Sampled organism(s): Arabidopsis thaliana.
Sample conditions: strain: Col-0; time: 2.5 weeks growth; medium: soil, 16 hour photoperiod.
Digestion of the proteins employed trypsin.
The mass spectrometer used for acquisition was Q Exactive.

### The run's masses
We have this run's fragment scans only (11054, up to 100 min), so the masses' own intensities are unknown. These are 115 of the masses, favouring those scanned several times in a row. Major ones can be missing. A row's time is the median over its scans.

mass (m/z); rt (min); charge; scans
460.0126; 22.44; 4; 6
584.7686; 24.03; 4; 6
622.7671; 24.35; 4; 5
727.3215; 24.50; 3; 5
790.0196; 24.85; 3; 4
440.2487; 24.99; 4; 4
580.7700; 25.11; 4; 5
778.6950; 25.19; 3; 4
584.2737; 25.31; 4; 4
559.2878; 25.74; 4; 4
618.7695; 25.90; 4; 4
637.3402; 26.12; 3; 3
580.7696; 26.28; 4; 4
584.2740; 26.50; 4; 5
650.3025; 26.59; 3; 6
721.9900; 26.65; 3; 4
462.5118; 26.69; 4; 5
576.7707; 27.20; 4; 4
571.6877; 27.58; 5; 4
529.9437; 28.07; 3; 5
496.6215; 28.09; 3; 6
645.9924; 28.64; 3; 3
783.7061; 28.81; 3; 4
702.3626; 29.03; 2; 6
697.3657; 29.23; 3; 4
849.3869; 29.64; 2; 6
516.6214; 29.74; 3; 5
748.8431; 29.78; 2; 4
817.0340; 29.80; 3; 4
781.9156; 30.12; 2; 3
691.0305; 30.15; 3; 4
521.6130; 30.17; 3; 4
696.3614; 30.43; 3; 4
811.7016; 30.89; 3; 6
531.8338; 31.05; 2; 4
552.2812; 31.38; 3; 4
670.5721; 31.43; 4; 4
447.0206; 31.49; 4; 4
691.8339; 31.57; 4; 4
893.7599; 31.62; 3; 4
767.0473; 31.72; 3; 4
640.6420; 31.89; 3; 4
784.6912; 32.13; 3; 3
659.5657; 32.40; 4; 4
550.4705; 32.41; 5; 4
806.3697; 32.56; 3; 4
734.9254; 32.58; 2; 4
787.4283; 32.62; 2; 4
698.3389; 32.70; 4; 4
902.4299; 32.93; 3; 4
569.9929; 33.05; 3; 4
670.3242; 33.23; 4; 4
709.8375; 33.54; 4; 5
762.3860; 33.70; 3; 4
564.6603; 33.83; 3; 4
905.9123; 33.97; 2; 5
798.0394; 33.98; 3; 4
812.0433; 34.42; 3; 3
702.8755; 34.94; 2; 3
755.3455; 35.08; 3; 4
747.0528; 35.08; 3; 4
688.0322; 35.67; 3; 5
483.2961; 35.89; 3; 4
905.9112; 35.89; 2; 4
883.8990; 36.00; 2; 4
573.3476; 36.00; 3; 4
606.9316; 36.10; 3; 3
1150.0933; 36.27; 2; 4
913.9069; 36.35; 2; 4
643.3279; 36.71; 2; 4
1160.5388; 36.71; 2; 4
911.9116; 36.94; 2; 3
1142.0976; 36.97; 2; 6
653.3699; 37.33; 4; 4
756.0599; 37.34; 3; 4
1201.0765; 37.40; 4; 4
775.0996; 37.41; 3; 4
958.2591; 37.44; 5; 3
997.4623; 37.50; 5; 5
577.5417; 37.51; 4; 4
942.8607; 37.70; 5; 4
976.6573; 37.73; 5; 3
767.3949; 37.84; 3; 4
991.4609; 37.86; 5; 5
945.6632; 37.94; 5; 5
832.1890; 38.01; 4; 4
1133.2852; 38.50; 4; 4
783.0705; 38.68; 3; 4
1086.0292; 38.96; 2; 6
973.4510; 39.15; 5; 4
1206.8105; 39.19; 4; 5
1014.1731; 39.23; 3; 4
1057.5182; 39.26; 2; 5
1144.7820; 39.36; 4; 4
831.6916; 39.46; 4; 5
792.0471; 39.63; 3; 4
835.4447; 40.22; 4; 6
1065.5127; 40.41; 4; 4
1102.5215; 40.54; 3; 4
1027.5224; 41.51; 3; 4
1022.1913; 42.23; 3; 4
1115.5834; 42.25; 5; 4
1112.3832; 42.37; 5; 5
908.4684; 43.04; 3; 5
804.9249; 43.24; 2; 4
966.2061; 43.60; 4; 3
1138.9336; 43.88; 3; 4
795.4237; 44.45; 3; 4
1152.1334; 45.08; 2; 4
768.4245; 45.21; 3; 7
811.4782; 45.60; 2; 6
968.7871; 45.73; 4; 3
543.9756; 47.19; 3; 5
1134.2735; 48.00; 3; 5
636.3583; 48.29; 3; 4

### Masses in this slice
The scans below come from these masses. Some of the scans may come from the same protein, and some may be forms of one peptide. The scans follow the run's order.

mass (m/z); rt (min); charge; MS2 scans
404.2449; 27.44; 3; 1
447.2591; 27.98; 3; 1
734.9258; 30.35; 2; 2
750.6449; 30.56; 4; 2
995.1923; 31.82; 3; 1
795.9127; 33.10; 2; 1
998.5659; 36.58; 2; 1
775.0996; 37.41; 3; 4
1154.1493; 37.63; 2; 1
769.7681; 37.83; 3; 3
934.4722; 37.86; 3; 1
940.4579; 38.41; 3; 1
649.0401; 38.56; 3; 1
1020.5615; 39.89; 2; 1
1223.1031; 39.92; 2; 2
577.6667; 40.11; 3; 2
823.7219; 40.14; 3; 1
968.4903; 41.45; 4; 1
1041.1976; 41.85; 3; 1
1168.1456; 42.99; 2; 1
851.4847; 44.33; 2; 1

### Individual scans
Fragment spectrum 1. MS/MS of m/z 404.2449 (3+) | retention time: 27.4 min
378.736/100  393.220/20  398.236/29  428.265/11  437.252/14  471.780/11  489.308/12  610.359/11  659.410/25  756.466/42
Fragment matches: 489.308 y4, 659.410 y6 +GI, 756.466 y7 +P, 378.736 y7^2, 428.265 y8^2 +V, 437.252 b4-H2O, 398.236 prec-H2O^3, 610.359 int. PGIKVD
Candidate peptides:
1. QNIVPGIKVDK (highly likely)
Source protein: Fructose-bisphosphate aldolase 2, chloroplastic (FBA2, Q944G9) (or a close relative)

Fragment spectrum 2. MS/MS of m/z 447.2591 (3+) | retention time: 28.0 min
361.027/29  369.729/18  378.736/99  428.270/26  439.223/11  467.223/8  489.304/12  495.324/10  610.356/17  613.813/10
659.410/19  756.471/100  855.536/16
Compared with scan 1, the neutral mass is about 129.04 Da heavier. Shared peaks include scan 1's y4, y6, y7, y7^2 and y8^2.
Fragment matches: 489.304 y4, 659.410 y6 +GI, 756.471 y7 +P, 378.736 y7^2, 855.536 y8 +V, 428.270 y8^2, 369.729 y7-H2O^2, 467.223 b4-H2O, 610.356 int. PGIKVD
Candidate peptides:
1. EQNIVPGIKVDK (highly likely)
Source protein: Fructose-bisphosphate aldolase 2, chloroplastic (FBA2, Q944G9) (or a close relative)

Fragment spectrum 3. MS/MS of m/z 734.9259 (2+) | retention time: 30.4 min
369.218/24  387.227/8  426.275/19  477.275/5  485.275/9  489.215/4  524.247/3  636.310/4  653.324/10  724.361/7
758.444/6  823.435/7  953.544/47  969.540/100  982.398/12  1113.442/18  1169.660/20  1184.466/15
Fragment matches: 758.444 y8, 969.540 y10 +PN, 485.275 y10^2, 1169.660 y12 +SI, 387.227 b4, 369.218 b4-H2O
Candidate peptides:
1. TVVSIPNGP[Oxidation]SALAVK (less likely)
Source protein: Fructose-bisphosphate aldolase 2, chloroplastic (FBA2, Q944G9) (or a close relative), if the peptide is right

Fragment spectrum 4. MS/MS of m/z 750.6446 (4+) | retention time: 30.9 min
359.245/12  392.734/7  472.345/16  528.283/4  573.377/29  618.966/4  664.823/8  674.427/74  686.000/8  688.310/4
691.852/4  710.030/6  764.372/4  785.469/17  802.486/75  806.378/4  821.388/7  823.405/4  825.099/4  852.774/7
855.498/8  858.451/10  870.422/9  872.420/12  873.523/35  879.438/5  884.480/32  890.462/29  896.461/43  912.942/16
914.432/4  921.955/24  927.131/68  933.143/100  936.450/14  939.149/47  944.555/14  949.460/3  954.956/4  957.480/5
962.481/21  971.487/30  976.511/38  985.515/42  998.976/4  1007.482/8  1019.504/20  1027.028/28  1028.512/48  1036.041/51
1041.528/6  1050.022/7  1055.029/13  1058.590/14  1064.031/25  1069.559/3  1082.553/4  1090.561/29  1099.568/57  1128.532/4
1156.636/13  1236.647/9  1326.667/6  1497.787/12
Fragment matches: 359.245 y3 +LAR, 573.377 y5 +TL, 674.427 y6 +T, 802.486 y7 +Q, 873.523 y8 +A, 944.555 y9 +A, 1058.590 y10 +N, 1497.787 y14, 884.480 y17^2 +GGR, 985.515 y18^2 +W[Oxidation], 1036.041 y19^2 +T, 1156.636 y21^2 +LK, 1236.647 y22^2 +C[Carbamidomethyl], 858.451 y23^3 +T, 896.461 y24^3 +N, 939.149 y25^3 +Q, 528.283 b5, 688.310 b6 +C[Carbamidomethyl], 921.955 b16^2, 971.487 b17^2 +V, 1028.512 b18^2 +N, 686.000 b18^3, 1064.031 b19^2 +A, 392.734 y7-H2O^2, 855.498 y8-H2O, 976.511 y18-H2O^2, 1027.028 y19-H2O^2, 664.823 b12-H2O^2, 912.942 b16-H2O^2, 962.481 b17-H2O^2, 1019.504 b18-H2O^2, 1055.029 b19-H2O^2
Candidate peptides:
1. ALQNTC[Carbamidomethyl]LKTW[Oxidation]GGRPENVNAAQTTLLAR (highly likely)
Source protein: Fructose-bisphosphate aldolase 2, chloroplastic (FBA2, Q944G9)

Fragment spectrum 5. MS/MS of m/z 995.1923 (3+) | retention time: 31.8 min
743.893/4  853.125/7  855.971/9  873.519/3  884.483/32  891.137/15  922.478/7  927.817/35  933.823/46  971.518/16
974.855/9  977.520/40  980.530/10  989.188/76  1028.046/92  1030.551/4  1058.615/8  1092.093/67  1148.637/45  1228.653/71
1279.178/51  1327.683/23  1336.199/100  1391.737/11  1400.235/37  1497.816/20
Against scan 4, this peptide measures about 15.99 Da lighter. Recurring here: scan 4's y8, y14 and y17^2. Moved by the same mass, divided by the ion's charge: scan 4's y18^2 to 977.520, y19^2 to 1028.046, y21^2 to 1148.637, y22^2 to 1228.653, y24^3 to 891.137.
Fragment matches: 873.519 y8, 1058.615 y10 +NA, 1497.816 y14, 855.971 y16^2 +GR, 884.483 y17^2 +G, 977.520 y18^2 +W, 1028.046 y19^2 +T, 1092.093 y20^2 +K, 1148.637 y21^2 +L, 1228.653 y22^2 +C[Carbamidomethyl], 1279.178 y23^2 +T, 1336.199 y24^2 +N, 891.137 y24^3, 1400.235 y25^2 +Q, 933.823 y25^3, 971.518 y26^3 +L, 1030.551 b9, 743.893 b13^2, 1327.683 y24-NH3^2, 989.188 prec-H2O^3
Candidate peptides:
1. ALQNTC[Carbamidomethyl]LKTWGGRPENVNAAQTTLLAR (almost certain)
Source protein: Fructose-bisphosphate aldolase 2, chloroplastic (FBA2, Q944G9)

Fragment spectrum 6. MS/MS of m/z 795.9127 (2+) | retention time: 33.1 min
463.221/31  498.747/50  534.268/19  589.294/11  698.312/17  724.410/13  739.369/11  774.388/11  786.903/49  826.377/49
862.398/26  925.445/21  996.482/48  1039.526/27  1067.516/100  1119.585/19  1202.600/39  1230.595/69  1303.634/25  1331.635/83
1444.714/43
Fragment matches: 698.312 b6, 826.377 b7 +Q, 925.445 b8 +V, 463.221 b8^2, 996.482 b9 +A, 498.747 b9^2, 1067.516 b10 +A, 534.268 b10^2, 1230.595 b11 +Y, 1331.635 b12 +T, 1444.714 b13 +L, 1039.526 a10, 1303.634 a12, 786.903 prec-H2O^2
Candidate peptides:
1. DRAT[Formyl]PEQVAAYTLK (about even)
2. [Formyl]-DRATPEQVAAYTLK (less likely)
Source protein: Fructose-bisphosphate aldolase 2, chloroplastic (FBA2, Q944G9), if the peptide is right

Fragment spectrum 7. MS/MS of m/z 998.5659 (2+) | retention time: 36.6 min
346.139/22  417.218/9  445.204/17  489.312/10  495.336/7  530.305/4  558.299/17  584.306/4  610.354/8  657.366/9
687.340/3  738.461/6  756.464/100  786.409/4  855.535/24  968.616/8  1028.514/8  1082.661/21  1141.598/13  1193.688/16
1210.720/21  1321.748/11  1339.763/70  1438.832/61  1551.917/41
Fragment matches: 756.464 y7, 855.535 y8 +V, 968.616 y9 +I, 1082.661 y10 +N, 1210.720 y11 +Q, 1339.763 y12 +E, 1438.832 y13 +V, 1551.917 y14 +L, 558.299 b5, 657.366 b6 +V, 786.409 b7 +E, 1028.514 b9 +QN, 1141.598 b10 +I, 738.461 y7-H2O, 1193.688 y11-NH3, 1321.748 y12-H2O, 530.305 a5, 610.354 int. PGIKVD
Candidate peptides:
1. MVDVLVEQNIVPGIKVDK (almost certain)
Source protein: Fructose-bisphosphate aldolase 2, chloroplastic (FBA2, Q944G9) (or a close relative)

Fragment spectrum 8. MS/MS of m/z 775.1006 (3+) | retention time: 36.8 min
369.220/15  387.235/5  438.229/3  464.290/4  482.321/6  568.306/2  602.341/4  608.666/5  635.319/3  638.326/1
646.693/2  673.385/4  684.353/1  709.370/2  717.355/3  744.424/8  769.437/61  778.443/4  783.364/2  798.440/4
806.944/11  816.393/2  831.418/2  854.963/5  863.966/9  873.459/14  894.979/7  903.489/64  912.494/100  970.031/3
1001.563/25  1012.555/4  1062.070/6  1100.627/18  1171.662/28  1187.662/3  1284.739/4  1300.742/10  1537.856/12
Fragment matches: 602.341 y5, 673.385 y6 +A, 744.424 y7 +A, 873.459 y8 +E, 1001.563 y9 +K, 1100.627 y10 +V, 1171.662 y11 +A, 1284.739 y12 +L, 778.443 y15^2 +P[Oxidation]SA, 806.944 y16^2 +G, 863.966 y17^2 +N, 912.494 y18^2 +P, 1012.555 y20^2 +SI, 1062.070 y21^2 +V, 1537.856 y15-H2O, 798.440 y16-NH3^2, 854.963 y17-H2O^2, 903.489 y18-H2O^2, 369.220 b4-H2O, 769.437 prec-NH3^3
Candidate peptides:
1. TVVSIPNGP[Oxidation]SALAVKEAAWGLAR (more likely than not)
Source protein: Fructose-bisphosphate aldolase 2, chloroplastic (FBA2, Q944G9) (or a close relative), if the peptide is right

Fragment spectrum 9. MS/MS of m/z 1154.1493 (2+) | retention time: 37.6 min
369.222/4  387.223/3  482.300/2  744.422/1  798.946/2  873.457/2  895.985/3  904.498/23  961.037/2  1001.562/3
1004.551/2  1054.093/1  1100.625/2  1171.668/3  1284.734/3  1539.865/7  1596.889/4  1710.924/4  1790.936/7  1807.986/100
Fragment matches: 744.422 y7, 873.457 y8 +E, 1001.562 y9 +K, 1100.625 y10 +V, 1171.668 y11 +A, 1284.734 y12 +L, 1539.865 y15 +PSA, 1596.889 y16 +G, 798.946 y16^2, 1710.924 y17 +N, 1807.986 y18 +P, 904.498 y18^2, 961.037 y19^2 +I, 1004.551 y20^2 +S, 1054.093 y21^2 +V, 387.223 b4, 1790.936 y18-NH3, 895.985 y18-NH3^2, 482.300 b5-H2O
Candidate peptides:
1. TVVSIPNGPSALAVKEAAWGLAR (almost certain)
Source protein: Fructose-bisphosphate aldolase 2, chloroplastic (FBA2, Q944G9) (or a close relative)

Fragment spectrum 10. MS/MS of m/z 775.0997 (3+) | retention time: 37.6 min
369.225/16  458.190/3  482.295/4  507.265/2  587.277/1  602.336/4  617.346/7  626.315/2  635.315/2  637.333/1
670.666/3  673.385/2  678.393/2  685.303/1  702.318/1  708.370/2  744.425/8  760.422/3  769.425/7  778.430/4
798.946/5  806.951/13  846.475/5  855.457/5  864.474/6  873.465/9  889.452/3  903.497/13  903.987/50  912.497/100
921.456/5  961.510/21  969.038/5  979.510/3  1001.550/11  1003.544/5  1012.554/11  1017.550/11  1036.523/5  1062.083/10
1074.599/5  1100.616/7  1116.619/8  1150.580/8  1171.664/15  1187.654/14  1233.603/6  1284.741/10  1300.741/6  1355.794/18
Compared with scan 9, the neutral mass is about 15.99 Da heavier. The peaks in common include that scan's y7, y8, y9, y10, y11 and y12. Shifted by that mass, divided by the ion's charge: that scan's y16^2 to 806.951, y18^2 to 912.497, y19^2 to 969.038, y20^2 to 1012.554, y21^2 to 1062.083.
Fragment matches: 602.336 y5, 673.385 y6 +A, 744.425 y7 +A, 873.465 y8 +E, 1001.550 y9 +K, 1100.616 y10 +V, 1171.664 y11 +A, 1284.741 y12 +L, 1355.794 y13 +A, 678.393 y13^2, 778.430 y15^2 +P[Oxidation]S, 806.951 y16^2 +G, 912.497 y18^2 +PN, 969.038 y19^2 +I, 1012.554 y20^2 +S, 1062.083 y21^2 +V, 855.457 y8-H2O, 903.497 y18-H2O^2, 903.987 y18-NH3^2, 1003.544 y20-H2O^2, 482.295 b5-H2O, 769.425 prec-NH3^3
Candidate peptides:
1. TVVSIPNGP[Oxidation]SALAVKEAAWGLAR (more likely than not)
2. TVVSIP[Oxidation]NGPSALAVKEAAWGLAR (less likely)
Source protein: Fructose-bisphosphate aldolase 2, chloroplastic (FBA2, Q944G9) (or a close relative), if the peptide is right

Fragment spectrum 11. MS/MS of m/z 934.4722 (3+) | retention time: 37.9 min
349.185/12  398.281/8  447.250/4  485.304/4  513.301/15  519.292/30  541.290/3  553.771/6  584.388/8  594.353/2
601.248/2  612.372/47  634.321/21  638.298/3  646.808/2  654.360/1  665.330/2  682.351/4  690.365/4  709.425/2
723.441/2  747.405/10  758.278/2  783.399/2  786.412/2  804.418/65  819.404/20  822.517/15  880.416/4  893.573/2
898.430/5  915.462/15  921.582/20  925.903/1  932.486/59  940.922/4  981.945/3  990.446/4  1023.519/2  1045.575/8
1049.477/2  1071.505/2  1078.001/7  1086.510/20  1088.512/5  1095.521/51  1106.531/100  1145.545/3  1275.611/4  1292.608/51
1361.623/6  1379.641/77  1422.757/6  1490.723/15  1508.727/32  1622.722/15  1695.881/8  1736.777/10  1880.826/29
Fragment matches: 349.185 y3 +SSR, 519.292 y5 +GL, 634.321 y6 +D, 747.405 y7 +L, 804.418 y8 +G, 932.486 y9 +Q, 1106.531 y10 +C[Propionamide], 553.771 y10^2, 1292.608 y11 +W, 646.808 y11^2, 1379.641 y12 +S, 1622.722 y14 +NE, 1736.777 y15 +N, 1880.826 y17 +GS, 940.922 y17^2, 990.446 y18^2 +V, 1095.521 y20^2 +PL, 513.301 b5, 612.372 b6 +V, 709.425 b7 +P, 822.517 b8 +L, 921.582 b9 +V, 1422.757 b14, 1695.881 b16 +SW, 786.412 y8-H2O, 915.462 y9-NH3, 1088.512 y10-H2O, 638.298 y11-NH3^2, 1361.623 y12-H2O, 981.945 y18-NH3^2, 1086.510 y20-H2O^2, 398.281 int. KGLV
Candidate peptides:
1. VDKGLVPLVGSNNESWC[Propionamide]QGLDGLSSR (highly likely)
Source protein: Fructose-bisphosphate aldolase 2, chloroplastic (FBA2, Q944G9)

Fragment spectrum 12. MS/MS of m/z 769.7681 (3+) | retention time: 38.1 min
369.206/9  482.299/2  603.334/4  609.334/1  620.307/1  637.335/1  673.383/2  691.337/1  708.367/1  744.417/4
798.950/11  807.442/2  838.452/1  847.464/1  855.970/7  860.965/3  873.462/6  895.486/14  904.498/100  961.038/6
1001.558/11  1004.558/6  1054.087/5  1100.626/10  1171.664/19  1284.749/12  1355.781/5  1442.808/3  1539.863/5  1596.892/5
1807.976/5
Same neutral mass as scan 9, at another charge and at about the same time. Recurring here: that scan's y15, y16, y16^2, y18, y18^2, y19^2, y20^2 and y21^2.
Fragment matches: 673.383 y6, 744.417 y7 +A, 873.462 y8 +E, 1001.558 y9 +K, 1100.626 y10 +V, 1171.664 y11 +A, 1284.749 y12 +L, 1355.781 y13 +A, 1442.808 y14 +S, 1539.863 y15 +P, 1596.892 y16 +G, 798.950 y16^2, 855.970 y17^2 +N, 1807.976 y18 +P, 904.498 y18^2, 961.038 y19^2 +I, 1004.558 y20^2 +S, 1054.087 y21^2 +V, 895.486 y18-H2O^2, 482.299 b5-H2O, 847.464 b9-H2O
Candidate peptides:
1. TVVSIPNGPSALAVKEAAWGLAR (almost certain)
Source protein: Fructose-bisphosphate aldolase 2, chloroplastic (FBA2, Q944G9) (or a close relative)

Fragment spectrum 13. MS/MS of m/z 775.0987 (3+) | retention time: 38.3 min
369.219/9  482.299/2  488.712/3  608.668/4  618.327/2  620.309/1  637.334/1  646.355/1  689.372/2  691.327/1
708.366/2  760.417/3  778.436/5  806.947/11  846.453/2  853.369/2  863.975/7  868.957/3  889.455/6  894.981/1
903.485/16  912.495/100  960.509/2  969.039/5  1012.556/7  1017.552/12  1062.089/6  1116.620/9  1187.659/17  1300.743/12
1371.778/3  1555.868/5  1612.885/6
Relative to scan 9, this peptide measures about 15.99 Da heavier. Moved by the same mass: that scan's y7 to 760.417, y8 to 889.455, y9 to 1017.552, y10 to 1116.620, y11 to 1187.659.
Fragment matches: 689.372 y6, 760.417 y7 +A, 889.455 y8 +E, 1017.552 y9 +K, 1116.620 y10 +V, 1187.659 y11 +A, 1300.743 y12 +L, 1371.778 y13 +A, 1555.868 y15 +PS, 778.436 y15^2, 1612.885 y16 +G, 806.947 y16^2, 863.975 y17^2 +N, 912.495 y18^2 +P, 969.039 y19^2 +I, 1012.556 y20^2 +S, 1062.089 y21^2 +V, 903.485 y18-H2O^2, 369.219 b4-H2O, 482.299 b5-H2O
Candidate peptides:
1. TVVSIPNGPSALAVKEAAW[Oxidation]GLAR (more likely than not)
Source protein: Fructose-bisphosphate aldolase 2, chloroplastic (FBA2, Q944G9) (or a close relative), if the peptide is right

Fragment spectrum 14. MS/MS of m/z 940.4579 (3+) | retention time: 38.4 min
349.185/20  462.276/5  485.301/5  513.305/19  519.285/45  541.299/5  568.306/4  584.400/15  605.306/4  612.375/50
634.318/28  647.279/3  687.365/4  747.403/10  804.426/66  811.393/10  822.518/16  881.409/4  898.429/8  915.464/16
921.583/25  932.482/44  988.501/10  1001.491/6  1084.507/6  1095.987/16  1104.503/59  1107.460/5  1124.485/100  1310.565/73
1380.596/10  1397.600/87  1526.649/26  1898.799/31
Relative to scan 11, the neutral mass is about 17.96 Da heavier. The peaks in common include scan 11's b8, b9, y3, y5, y6, y7, y8 and y9. Moved by the same mass, divided by the ion's charge: that scan's y11 to 1310.565, y12 to 1397.600, y17 to 1898.799, y20^2 to 1104.503.
Fragment matches: 349.185 y3 +SSR, 462.276 y4 +L, 519.285 y5 +G, 634.318 y6 +D, 747.403 y7 +L, 804.426 y8 +G, 932.482 y9 +Q, 1310.565 y11 +W[Dioxidation]C[Carbamidomethyl], 1397.600 y12 +S, 1526.649 y13 +E, 1898.799 y17, 1104.503 y20^2 +PLV, 513.305 b5, 612.375 b6 +V, 822.518 b8 +PL, 921.583 b9 +V, 915.464 y9-NH3, 647.279 y11-NH3^2, 1380.596 y12-NH3, 1095.987 y20-NH3^2
Candidate peptides:
1. VDKGLVPLVGSNNESW[Dioxidation]C[Carbamidomethyl]QGLDGLSSR (highly likely)
Source protein: Fructose-bisphosphate aldolase 2, chloroplastic (FBA2, Q944G9)

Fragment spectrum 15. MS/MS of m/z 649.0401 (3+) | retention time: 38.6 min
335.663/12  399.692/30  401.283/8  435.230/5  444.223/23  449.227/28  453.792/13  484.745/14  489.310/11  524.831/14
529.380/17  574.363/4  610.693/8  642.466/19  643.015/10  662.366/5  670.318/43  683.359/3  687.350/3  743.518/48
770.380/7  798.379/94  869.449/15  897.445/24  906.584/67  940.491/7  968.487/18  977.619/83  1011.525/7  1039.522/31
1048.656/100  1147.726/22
Fragment matches: 529.380 y4, 642.466 y5 +L, 743.518 y6 +T, 906.584 y7 +Y, 453.792 y7^2, 977.619 y8 +A, 489.310 y8^2, 1048.656 y9 +A, 524.831 y9^2, 1147.726 y10 +V, 574.363 y10^2, 610.693 y16^3, 444.223 b4, 670.318 b6 +PE, 335.663 b6^2, 798.379 b7 +Q, 399.692 b7^2, 897.445 b8 +V, 449.227 b8^2, 968.487 b9 +A, 484.745 b9^2, 1039.522 b10 +A, 770.380 a7, 869.449 a8, 940.491 a9, 1011.525 a10
Candidate peptides:
1. DRATPEQVAAYTLKLLR (highly likely)
Source protein: Fructose-bisphosphate aldolase 2, chloroplastic (FBA2, Q944G9)

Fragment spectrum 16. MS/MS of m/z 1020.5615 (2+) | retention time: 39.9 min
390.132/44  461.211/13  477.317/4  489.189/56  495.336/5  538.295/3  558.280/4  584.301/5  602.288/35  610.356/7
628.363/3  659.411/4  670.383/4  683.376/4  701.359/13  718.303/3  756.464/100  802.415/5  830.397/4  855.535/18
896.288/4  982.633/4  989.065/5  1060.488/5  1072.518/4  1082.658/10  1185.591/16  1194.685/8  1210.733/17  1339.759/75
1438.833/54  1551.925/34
Relative to scan 7, this peptide measures about 43.99 Da heavier. The peaks in common include scan 7's y7, y8, y10, y11, y12, y13 and y14. Shifted by that mass: scan 7's b5 to 602.288, b6 to 701.359, b7 to 830.397, b9 to 1072.518, b10 to 1185.591.
Fragment matches: 659.411 y6, 756.464 y7 +P, 855.535 y8 +V, 1082.658 y10 +NI, 1210.733 y11 +Q, 1339.759 y12 +E, 670.383 y12^2, 1438.833 y13 +V, 1551.925 y14 +L, 390.132 b3 +[Formyl]-M[Oxidation]VD, 602.288 b5 +VL, 701.359 b6 +V, 830.397 b7 +E, 1072.518 b9 +QN, 1185.591 b10 +I, 610.356 int. PGIKVD
Candidate peptides:
1. [Formyl]-M[Oxidation]VDVLVEQNIVPGIKVDK (highly likely)
Source protein: Fructose-bisphosphate aldolase 2, chloroplastic (FBA2, Q944G9) (or a close relative)

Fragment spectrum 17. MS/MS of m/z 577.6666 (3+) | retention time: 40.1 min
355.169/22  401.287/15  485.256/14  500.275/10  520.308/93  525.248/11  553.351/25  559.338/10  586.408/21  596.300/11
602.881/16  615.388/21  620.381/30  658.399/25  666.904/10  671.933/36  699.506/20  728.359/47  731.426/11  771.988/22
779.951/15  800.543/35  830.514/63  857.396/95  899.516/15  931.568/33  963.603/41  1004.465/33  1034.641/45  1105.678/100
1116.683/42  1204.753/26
Fragment matches: 401.287 y3 +LLR, 586.408 y4 +K[Carbamidomethyl], 800.543 y6 +TL, 963.603 y7 +Y, 1034.641 y8 +A, 1105.678 y9 +A, 553.351 y9^2, 1204.753 y10 +V, 602.881 y10^2, 666.904 y11^2 +Q, 731.426 y12^2 +E, 779.951 y13^2 +P, 520.308 y13^3, 658.399 y11-NH3^2
Candidate peptides:
1. ATPEQVAAYTLK[Carbamidomethyl]LLR (highly likely)
Source protein: Fructose-bisphosphate aldolase 2, chloroplastic (FBA2, Q944G9)

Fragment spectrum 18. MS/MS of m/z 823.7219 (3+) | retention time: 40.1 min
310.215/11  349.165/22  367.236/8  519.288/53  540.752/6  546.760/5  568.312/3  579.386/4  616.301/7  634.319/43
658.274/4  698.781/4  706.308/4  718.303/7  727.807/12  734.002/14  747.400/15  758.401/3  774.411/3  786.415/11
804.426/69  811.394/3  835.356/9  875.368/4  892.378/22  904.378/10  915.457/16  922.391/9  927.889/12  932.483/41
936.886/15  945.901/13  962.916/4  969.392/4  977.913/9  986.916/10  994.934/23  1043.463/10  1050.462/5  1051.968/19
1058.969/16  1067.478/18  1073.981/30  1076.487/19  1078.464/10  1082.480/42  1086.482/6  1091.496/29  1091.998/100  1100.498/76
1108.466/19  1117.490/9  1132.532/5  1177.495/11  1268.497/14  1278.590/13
Fragment matches: 519.288 y5, 634.319 y6 +D, 747.400 y7 +L, 804.426 y8 +G, 932.483 y9 +Q, 546.760 y10^2 +C[Carbamidomethyl], 1278.590 y11 +W, 945.901 y17^2, 1051.968 y19^2 +LV, 1100.498 y20^2 +P, 734.002 y20^3, 367.236 b4, 579.386 b6 +LV, 616.301 y6-H2O, 786.415 y8-H2O, 915.457 y9-NH3, 936.886 y17-H2O^2, 986.916 y18-NH3^2, 1043.463 y19-NH3^2, 1091.496 y20-H2O^2, 310.215 int. LVP, 568.312 int. PLVGSN
Candidate peptides:
1. GLVPLVGSNNESWC[Carbamidomethyl]QGLDGLSSR + an aluminium ion in place of three protons (+23.958 Da) (site open) (about even)
Source protein: Fructose-bisphosphate aldolase 2, chloroplastic (FBA2, Q944G9), if the peptide is right

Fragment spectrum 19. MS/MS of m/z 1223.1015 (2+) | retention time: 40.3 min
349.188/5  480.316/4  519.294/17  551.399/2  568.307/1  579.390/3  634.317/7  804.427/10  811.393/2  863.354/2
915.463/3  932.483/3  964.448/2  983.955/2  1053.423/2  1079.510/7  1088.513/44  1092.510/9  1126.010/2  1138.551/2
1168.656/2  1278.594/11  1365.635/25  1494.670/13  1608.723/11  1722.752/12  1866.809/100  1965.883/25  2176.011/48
Compared with scan 11, this peptide measures about 356.21 Da lighter. Recurring here: scan 11's y3, y5, y6, y8 and y9.
Fragment matches: 349.188 y3 +SSR, 519.294 y5 +GL, 634.317 y6 +D, 804.427 y8 +GL, 932.483 y9 +Q, 1092.510 y10 +C[Carbamidomethyl], 1278.594 y11 +W, 1365.635 y12 +S, 1494.670 y13 +E, 1608.723 y14 +N, 1722.752 y15 +N, 1866.809 y17 +GS, 1965.883 y18 +V, 2176.011 y20 +PL, 1088.513 y20^2, 480.316 b5, 579.390 b6 +V, 915.463 y9-NH3, 1079.510 y20-H2O^2
Candidate peptides:
1. GLVPLVGSNNESWC[Carbamidomethyl]QGLDGLSSR (almost certain)
Source protein: Fructose-bisphosphate aldolase 2, chloroplastic (FBA2, Q944G9)

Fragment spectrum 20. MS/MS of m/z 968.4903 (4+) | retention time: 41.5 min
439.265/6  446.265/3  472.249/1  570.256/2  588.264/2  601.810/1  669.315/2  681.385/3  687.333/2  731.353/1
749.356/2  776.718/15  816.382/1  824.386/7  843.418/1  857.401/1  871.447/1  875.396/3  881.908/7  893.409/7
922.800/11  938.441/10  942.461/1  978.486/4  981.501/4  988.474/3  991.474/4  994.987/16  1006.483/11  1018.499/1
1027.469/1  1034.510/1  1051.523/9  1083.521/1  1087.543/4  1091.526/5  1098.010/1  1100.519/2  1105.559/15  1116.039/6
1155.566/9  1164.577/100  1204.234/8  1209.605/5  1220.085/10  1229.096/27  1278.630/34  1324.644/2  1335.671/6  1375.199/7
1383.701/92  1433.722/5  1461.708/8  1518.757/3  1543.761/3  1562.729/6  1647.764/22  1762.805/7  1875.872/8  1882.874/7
Fragment matches: 446.265 y4, 981.501 y8, 1209.605 y10 +ID, 1324.644 y11 +D, 1461.708 y12 +H, 731.353 y12^2, 1647.764 y14 +GE, 824.386 y14^2, 1762.805 y15 +D, 881.908 y15^2, 588.264 y15^3, 1875.872 y16 +L, 938.441 y16^2, 994.987 y17^2 +L, 1051.523 y18^2 +I, 1116.039 y19^2 +E, 1164.577 y20^2 +P, 776.718 y20^3, 1229.096 y21^2 +E, 1278.630 y22^2 +V, 1383.701 y24^2 +PI, 922.800 y24^3, 749.356 b7, 893.409 b9 +SG, 1006.483 b10 +L, 1105.559 b11 +V, 1155.566 y20-H2O^2, 1220.085 y21-H2O^2, 1375.199 y24-NH3^2, 875.396 b9-H2O, 988.474 b10-H2O, 1087.543 b11-H2O, 978.486 a10, 681.385 int. PEILLD
Candidate peptides:
1. YAAISQDSGLVPIVEPEILLDGEHDIDRTYDVAEK (almost certain)
Source protein: Fructose-bisphosphate aldolase 2, chloroplastic (FBA2, Q944G9)

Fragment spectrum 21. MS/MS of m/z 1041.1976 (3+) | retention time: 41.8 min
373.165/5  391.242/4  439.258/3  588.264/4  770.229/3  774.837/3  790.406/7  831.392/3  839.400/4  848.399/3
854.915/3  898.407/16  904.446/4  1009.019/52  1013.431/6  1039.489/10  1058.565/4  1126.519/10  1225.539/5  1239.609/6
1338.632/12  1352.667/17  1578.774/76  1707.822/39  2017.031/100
Fragment matches: 898.407 y7, 1013.431 y8 +D, 1126.519 y9 +L, 1239.609 y10 +L, 1352.667 y11 +I, 1578.774 y13 +PE, 1707.822 y14 +E, 2017.031 y17 +PIV, 1009.019 y17^2, 1058.565 y18^2 +V, 439.258 int. PIVE
Candidate peptides:
1. YAAISQDSGLVPIVEPEILLDGEH[Carbamidomethyl]DIDR (less likely)
Source protein: Fructose-bisphosphate aldolase 2, chloroplastic (FBA2, Q944G9), if the peptide is right

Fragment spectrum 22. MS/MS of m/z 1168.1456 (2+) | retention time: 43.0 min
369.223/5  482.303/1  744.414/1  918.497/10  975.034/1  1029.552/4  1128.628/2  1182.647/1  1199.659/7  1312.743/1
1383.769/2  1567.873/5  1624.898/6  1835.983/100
Fragment matches: 744.414 y7, 1029.552 y9 +K[Formyl]E, 1128.628 y10 +V, 1199.659 y11 +A, 1312.743 y12 +L, 1383.769 y13 +A, 1567.873 y15 +PS, 1624.898 y16 +G, 1835.983 y18 +PN, 918.497 y18^2, 975.034 y19^2 +I, 1182.647 y11-NH3, 482.303 b5-H2O
Candidate peptides:
1. TVVSIPNGPSALAVK[Formyl]EAAWGLAR (about even)
Source protein: Fructose-bisphosphate aldolase 2, chloroplastic (FBA2, Q944G9) (or a close relative), if the peptide is right

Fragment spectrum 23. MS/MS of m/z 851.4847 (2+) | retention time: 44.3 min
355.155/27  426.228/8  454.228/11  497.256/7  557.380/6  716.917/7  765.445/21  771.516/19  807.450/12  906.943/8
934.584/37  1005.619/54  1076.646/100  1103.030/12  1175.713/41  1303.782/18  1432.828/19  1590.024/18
Against scan 17, this peptide measures about 29.02 Da lighter. Moved by the same mass: scan 17's y4 to 557.380, y6 to 771.516, y7 to 934.584, y8 to 1005.619, y9 to 1076.646.
Fragment matches: 557.380 y4, 771.516 y6 +TL, 934.584 y7 +Y, 1005.619 y8 +A, 1076.646 y9 +A, 1175.713 y10 +V, 1303.782 y11 +Q, 1432.828 y12 +E, 716.917 y12^2, 765.445 y13^2 +P, 807.450 y14-NH3^2
Candidate peptides:
1. ATPEQVAAYTLK[Formyl]LLR (more likely than not)
2. ATPEQVAAYT[Formyl]LKLLR (less likely)
Source protein: Fructose-bisphosphate aldolase 2, chloroplastic (FBA2, Q944G9)

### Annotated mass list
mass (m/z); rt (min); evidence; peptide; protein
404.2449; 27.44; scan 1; QNIVPGIKVDK; FBA2 (or a close relative)
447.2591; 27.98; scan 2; EQNIVPGIKVDK; FBA2 (or a close relative)
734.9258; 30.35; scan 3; TVVSIPNGP[Oxidation]SALAVK (only a guess); FBA2 (or a close relative), if the peptide is right
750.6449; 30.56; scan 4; ALQNTC[Carbamidomethyl]LKTW[Oxidation]GGRPENVNAAQTTLLAR; FBA2
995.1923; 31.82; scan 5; ALQNTC[Carbamidomethyl]LKTWGGRPENVNAAQTTLLAR; FBA2
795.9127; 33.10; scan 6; DRAT[Formyl]PEQVAAYTLK (uncertain); FBA2, if the peptide is right
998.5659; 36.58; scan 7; MVDVLVEQNIVPGIKVDK; FBA2 (or a close relative)
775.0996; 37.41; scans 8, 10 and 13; TVVSIPNGPSALAVKEAAW[Oxidation]GLAR (uncertain); FBA2 (or a close relative), if the peptide is right
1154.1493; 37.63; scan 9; TVVSIPNGPSALAVKEAAWGLAR; FBA2 (or a close relative)
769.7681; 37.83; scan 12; TVVSIPNGPSALAVKEAAWGLAR; FBA2 (or a close relative)
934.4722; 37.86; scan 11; VDKGLVPLVGSNNESWC[Propionamide]QGLDGLSSR; FBA2
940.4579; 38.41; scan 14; VDKGLVPLVGSNNESW[Dioxidation]C[Carbamidomethyl]QGLDGLSSR; FBA2
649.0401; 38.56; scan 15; DRATPEQVAAYTLKLLR; FBA2
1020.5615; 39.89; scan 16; [Formyl]-M[Oxidation]VDVLVEQNIVPGIKVDK; FBA2 (or a close relative)
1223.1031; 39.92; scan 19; GLVPLVGSNNESWC[Carbamidomethyl]QGLDGLSSR; FBA2
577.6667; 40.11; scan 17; ATPEQVAAYTLK[Carbamidomethyl]LLR; FBA2
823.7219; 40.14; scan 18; GLVPLVGSNNESWC[Carbamidomethyl]QGLDGLSSR and an aluminium ion in place of three protons (+23.958 Da), position not fixed by the fragments (only a guess); FBA2, if the peptide is right
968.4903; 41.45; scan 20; YAAISQDSGLVPIVEPEILLDGEHDIDRTYDVAEK; FBA2
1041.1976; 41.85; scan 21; YAAISQDSGLVPIVEPEILLDGEH[Carbamidomethyl]DIDR (only a guess); FBA2, if the peptide is right
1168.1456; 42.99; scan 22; TVVSIPNGPSALAVK[Formyl]EAAWGLAR (only a guess); FBA2 (or a close relative), if the peptide is right
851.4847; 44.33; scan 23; ATPEQVAAYTLK[Formyl]LLR (site uncertain); FBA2

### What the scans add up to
- Scans 1, 2, 4, 5, 7, 9, 11, 12, 14, 15, 16, 17, 19, 20 and 23: 10 peptides of Fructose-bisphosphate aldolase 2, chloroplastic (FBA2, Q944G9). These scans cover residues 132-172, 188-245, 279-295 and 340-366 of its 398 residues. 4 of the peptides could also come from a close relative. Scans 3, 6, 8, 10, 13, 18, 21 and 22 may belong here too.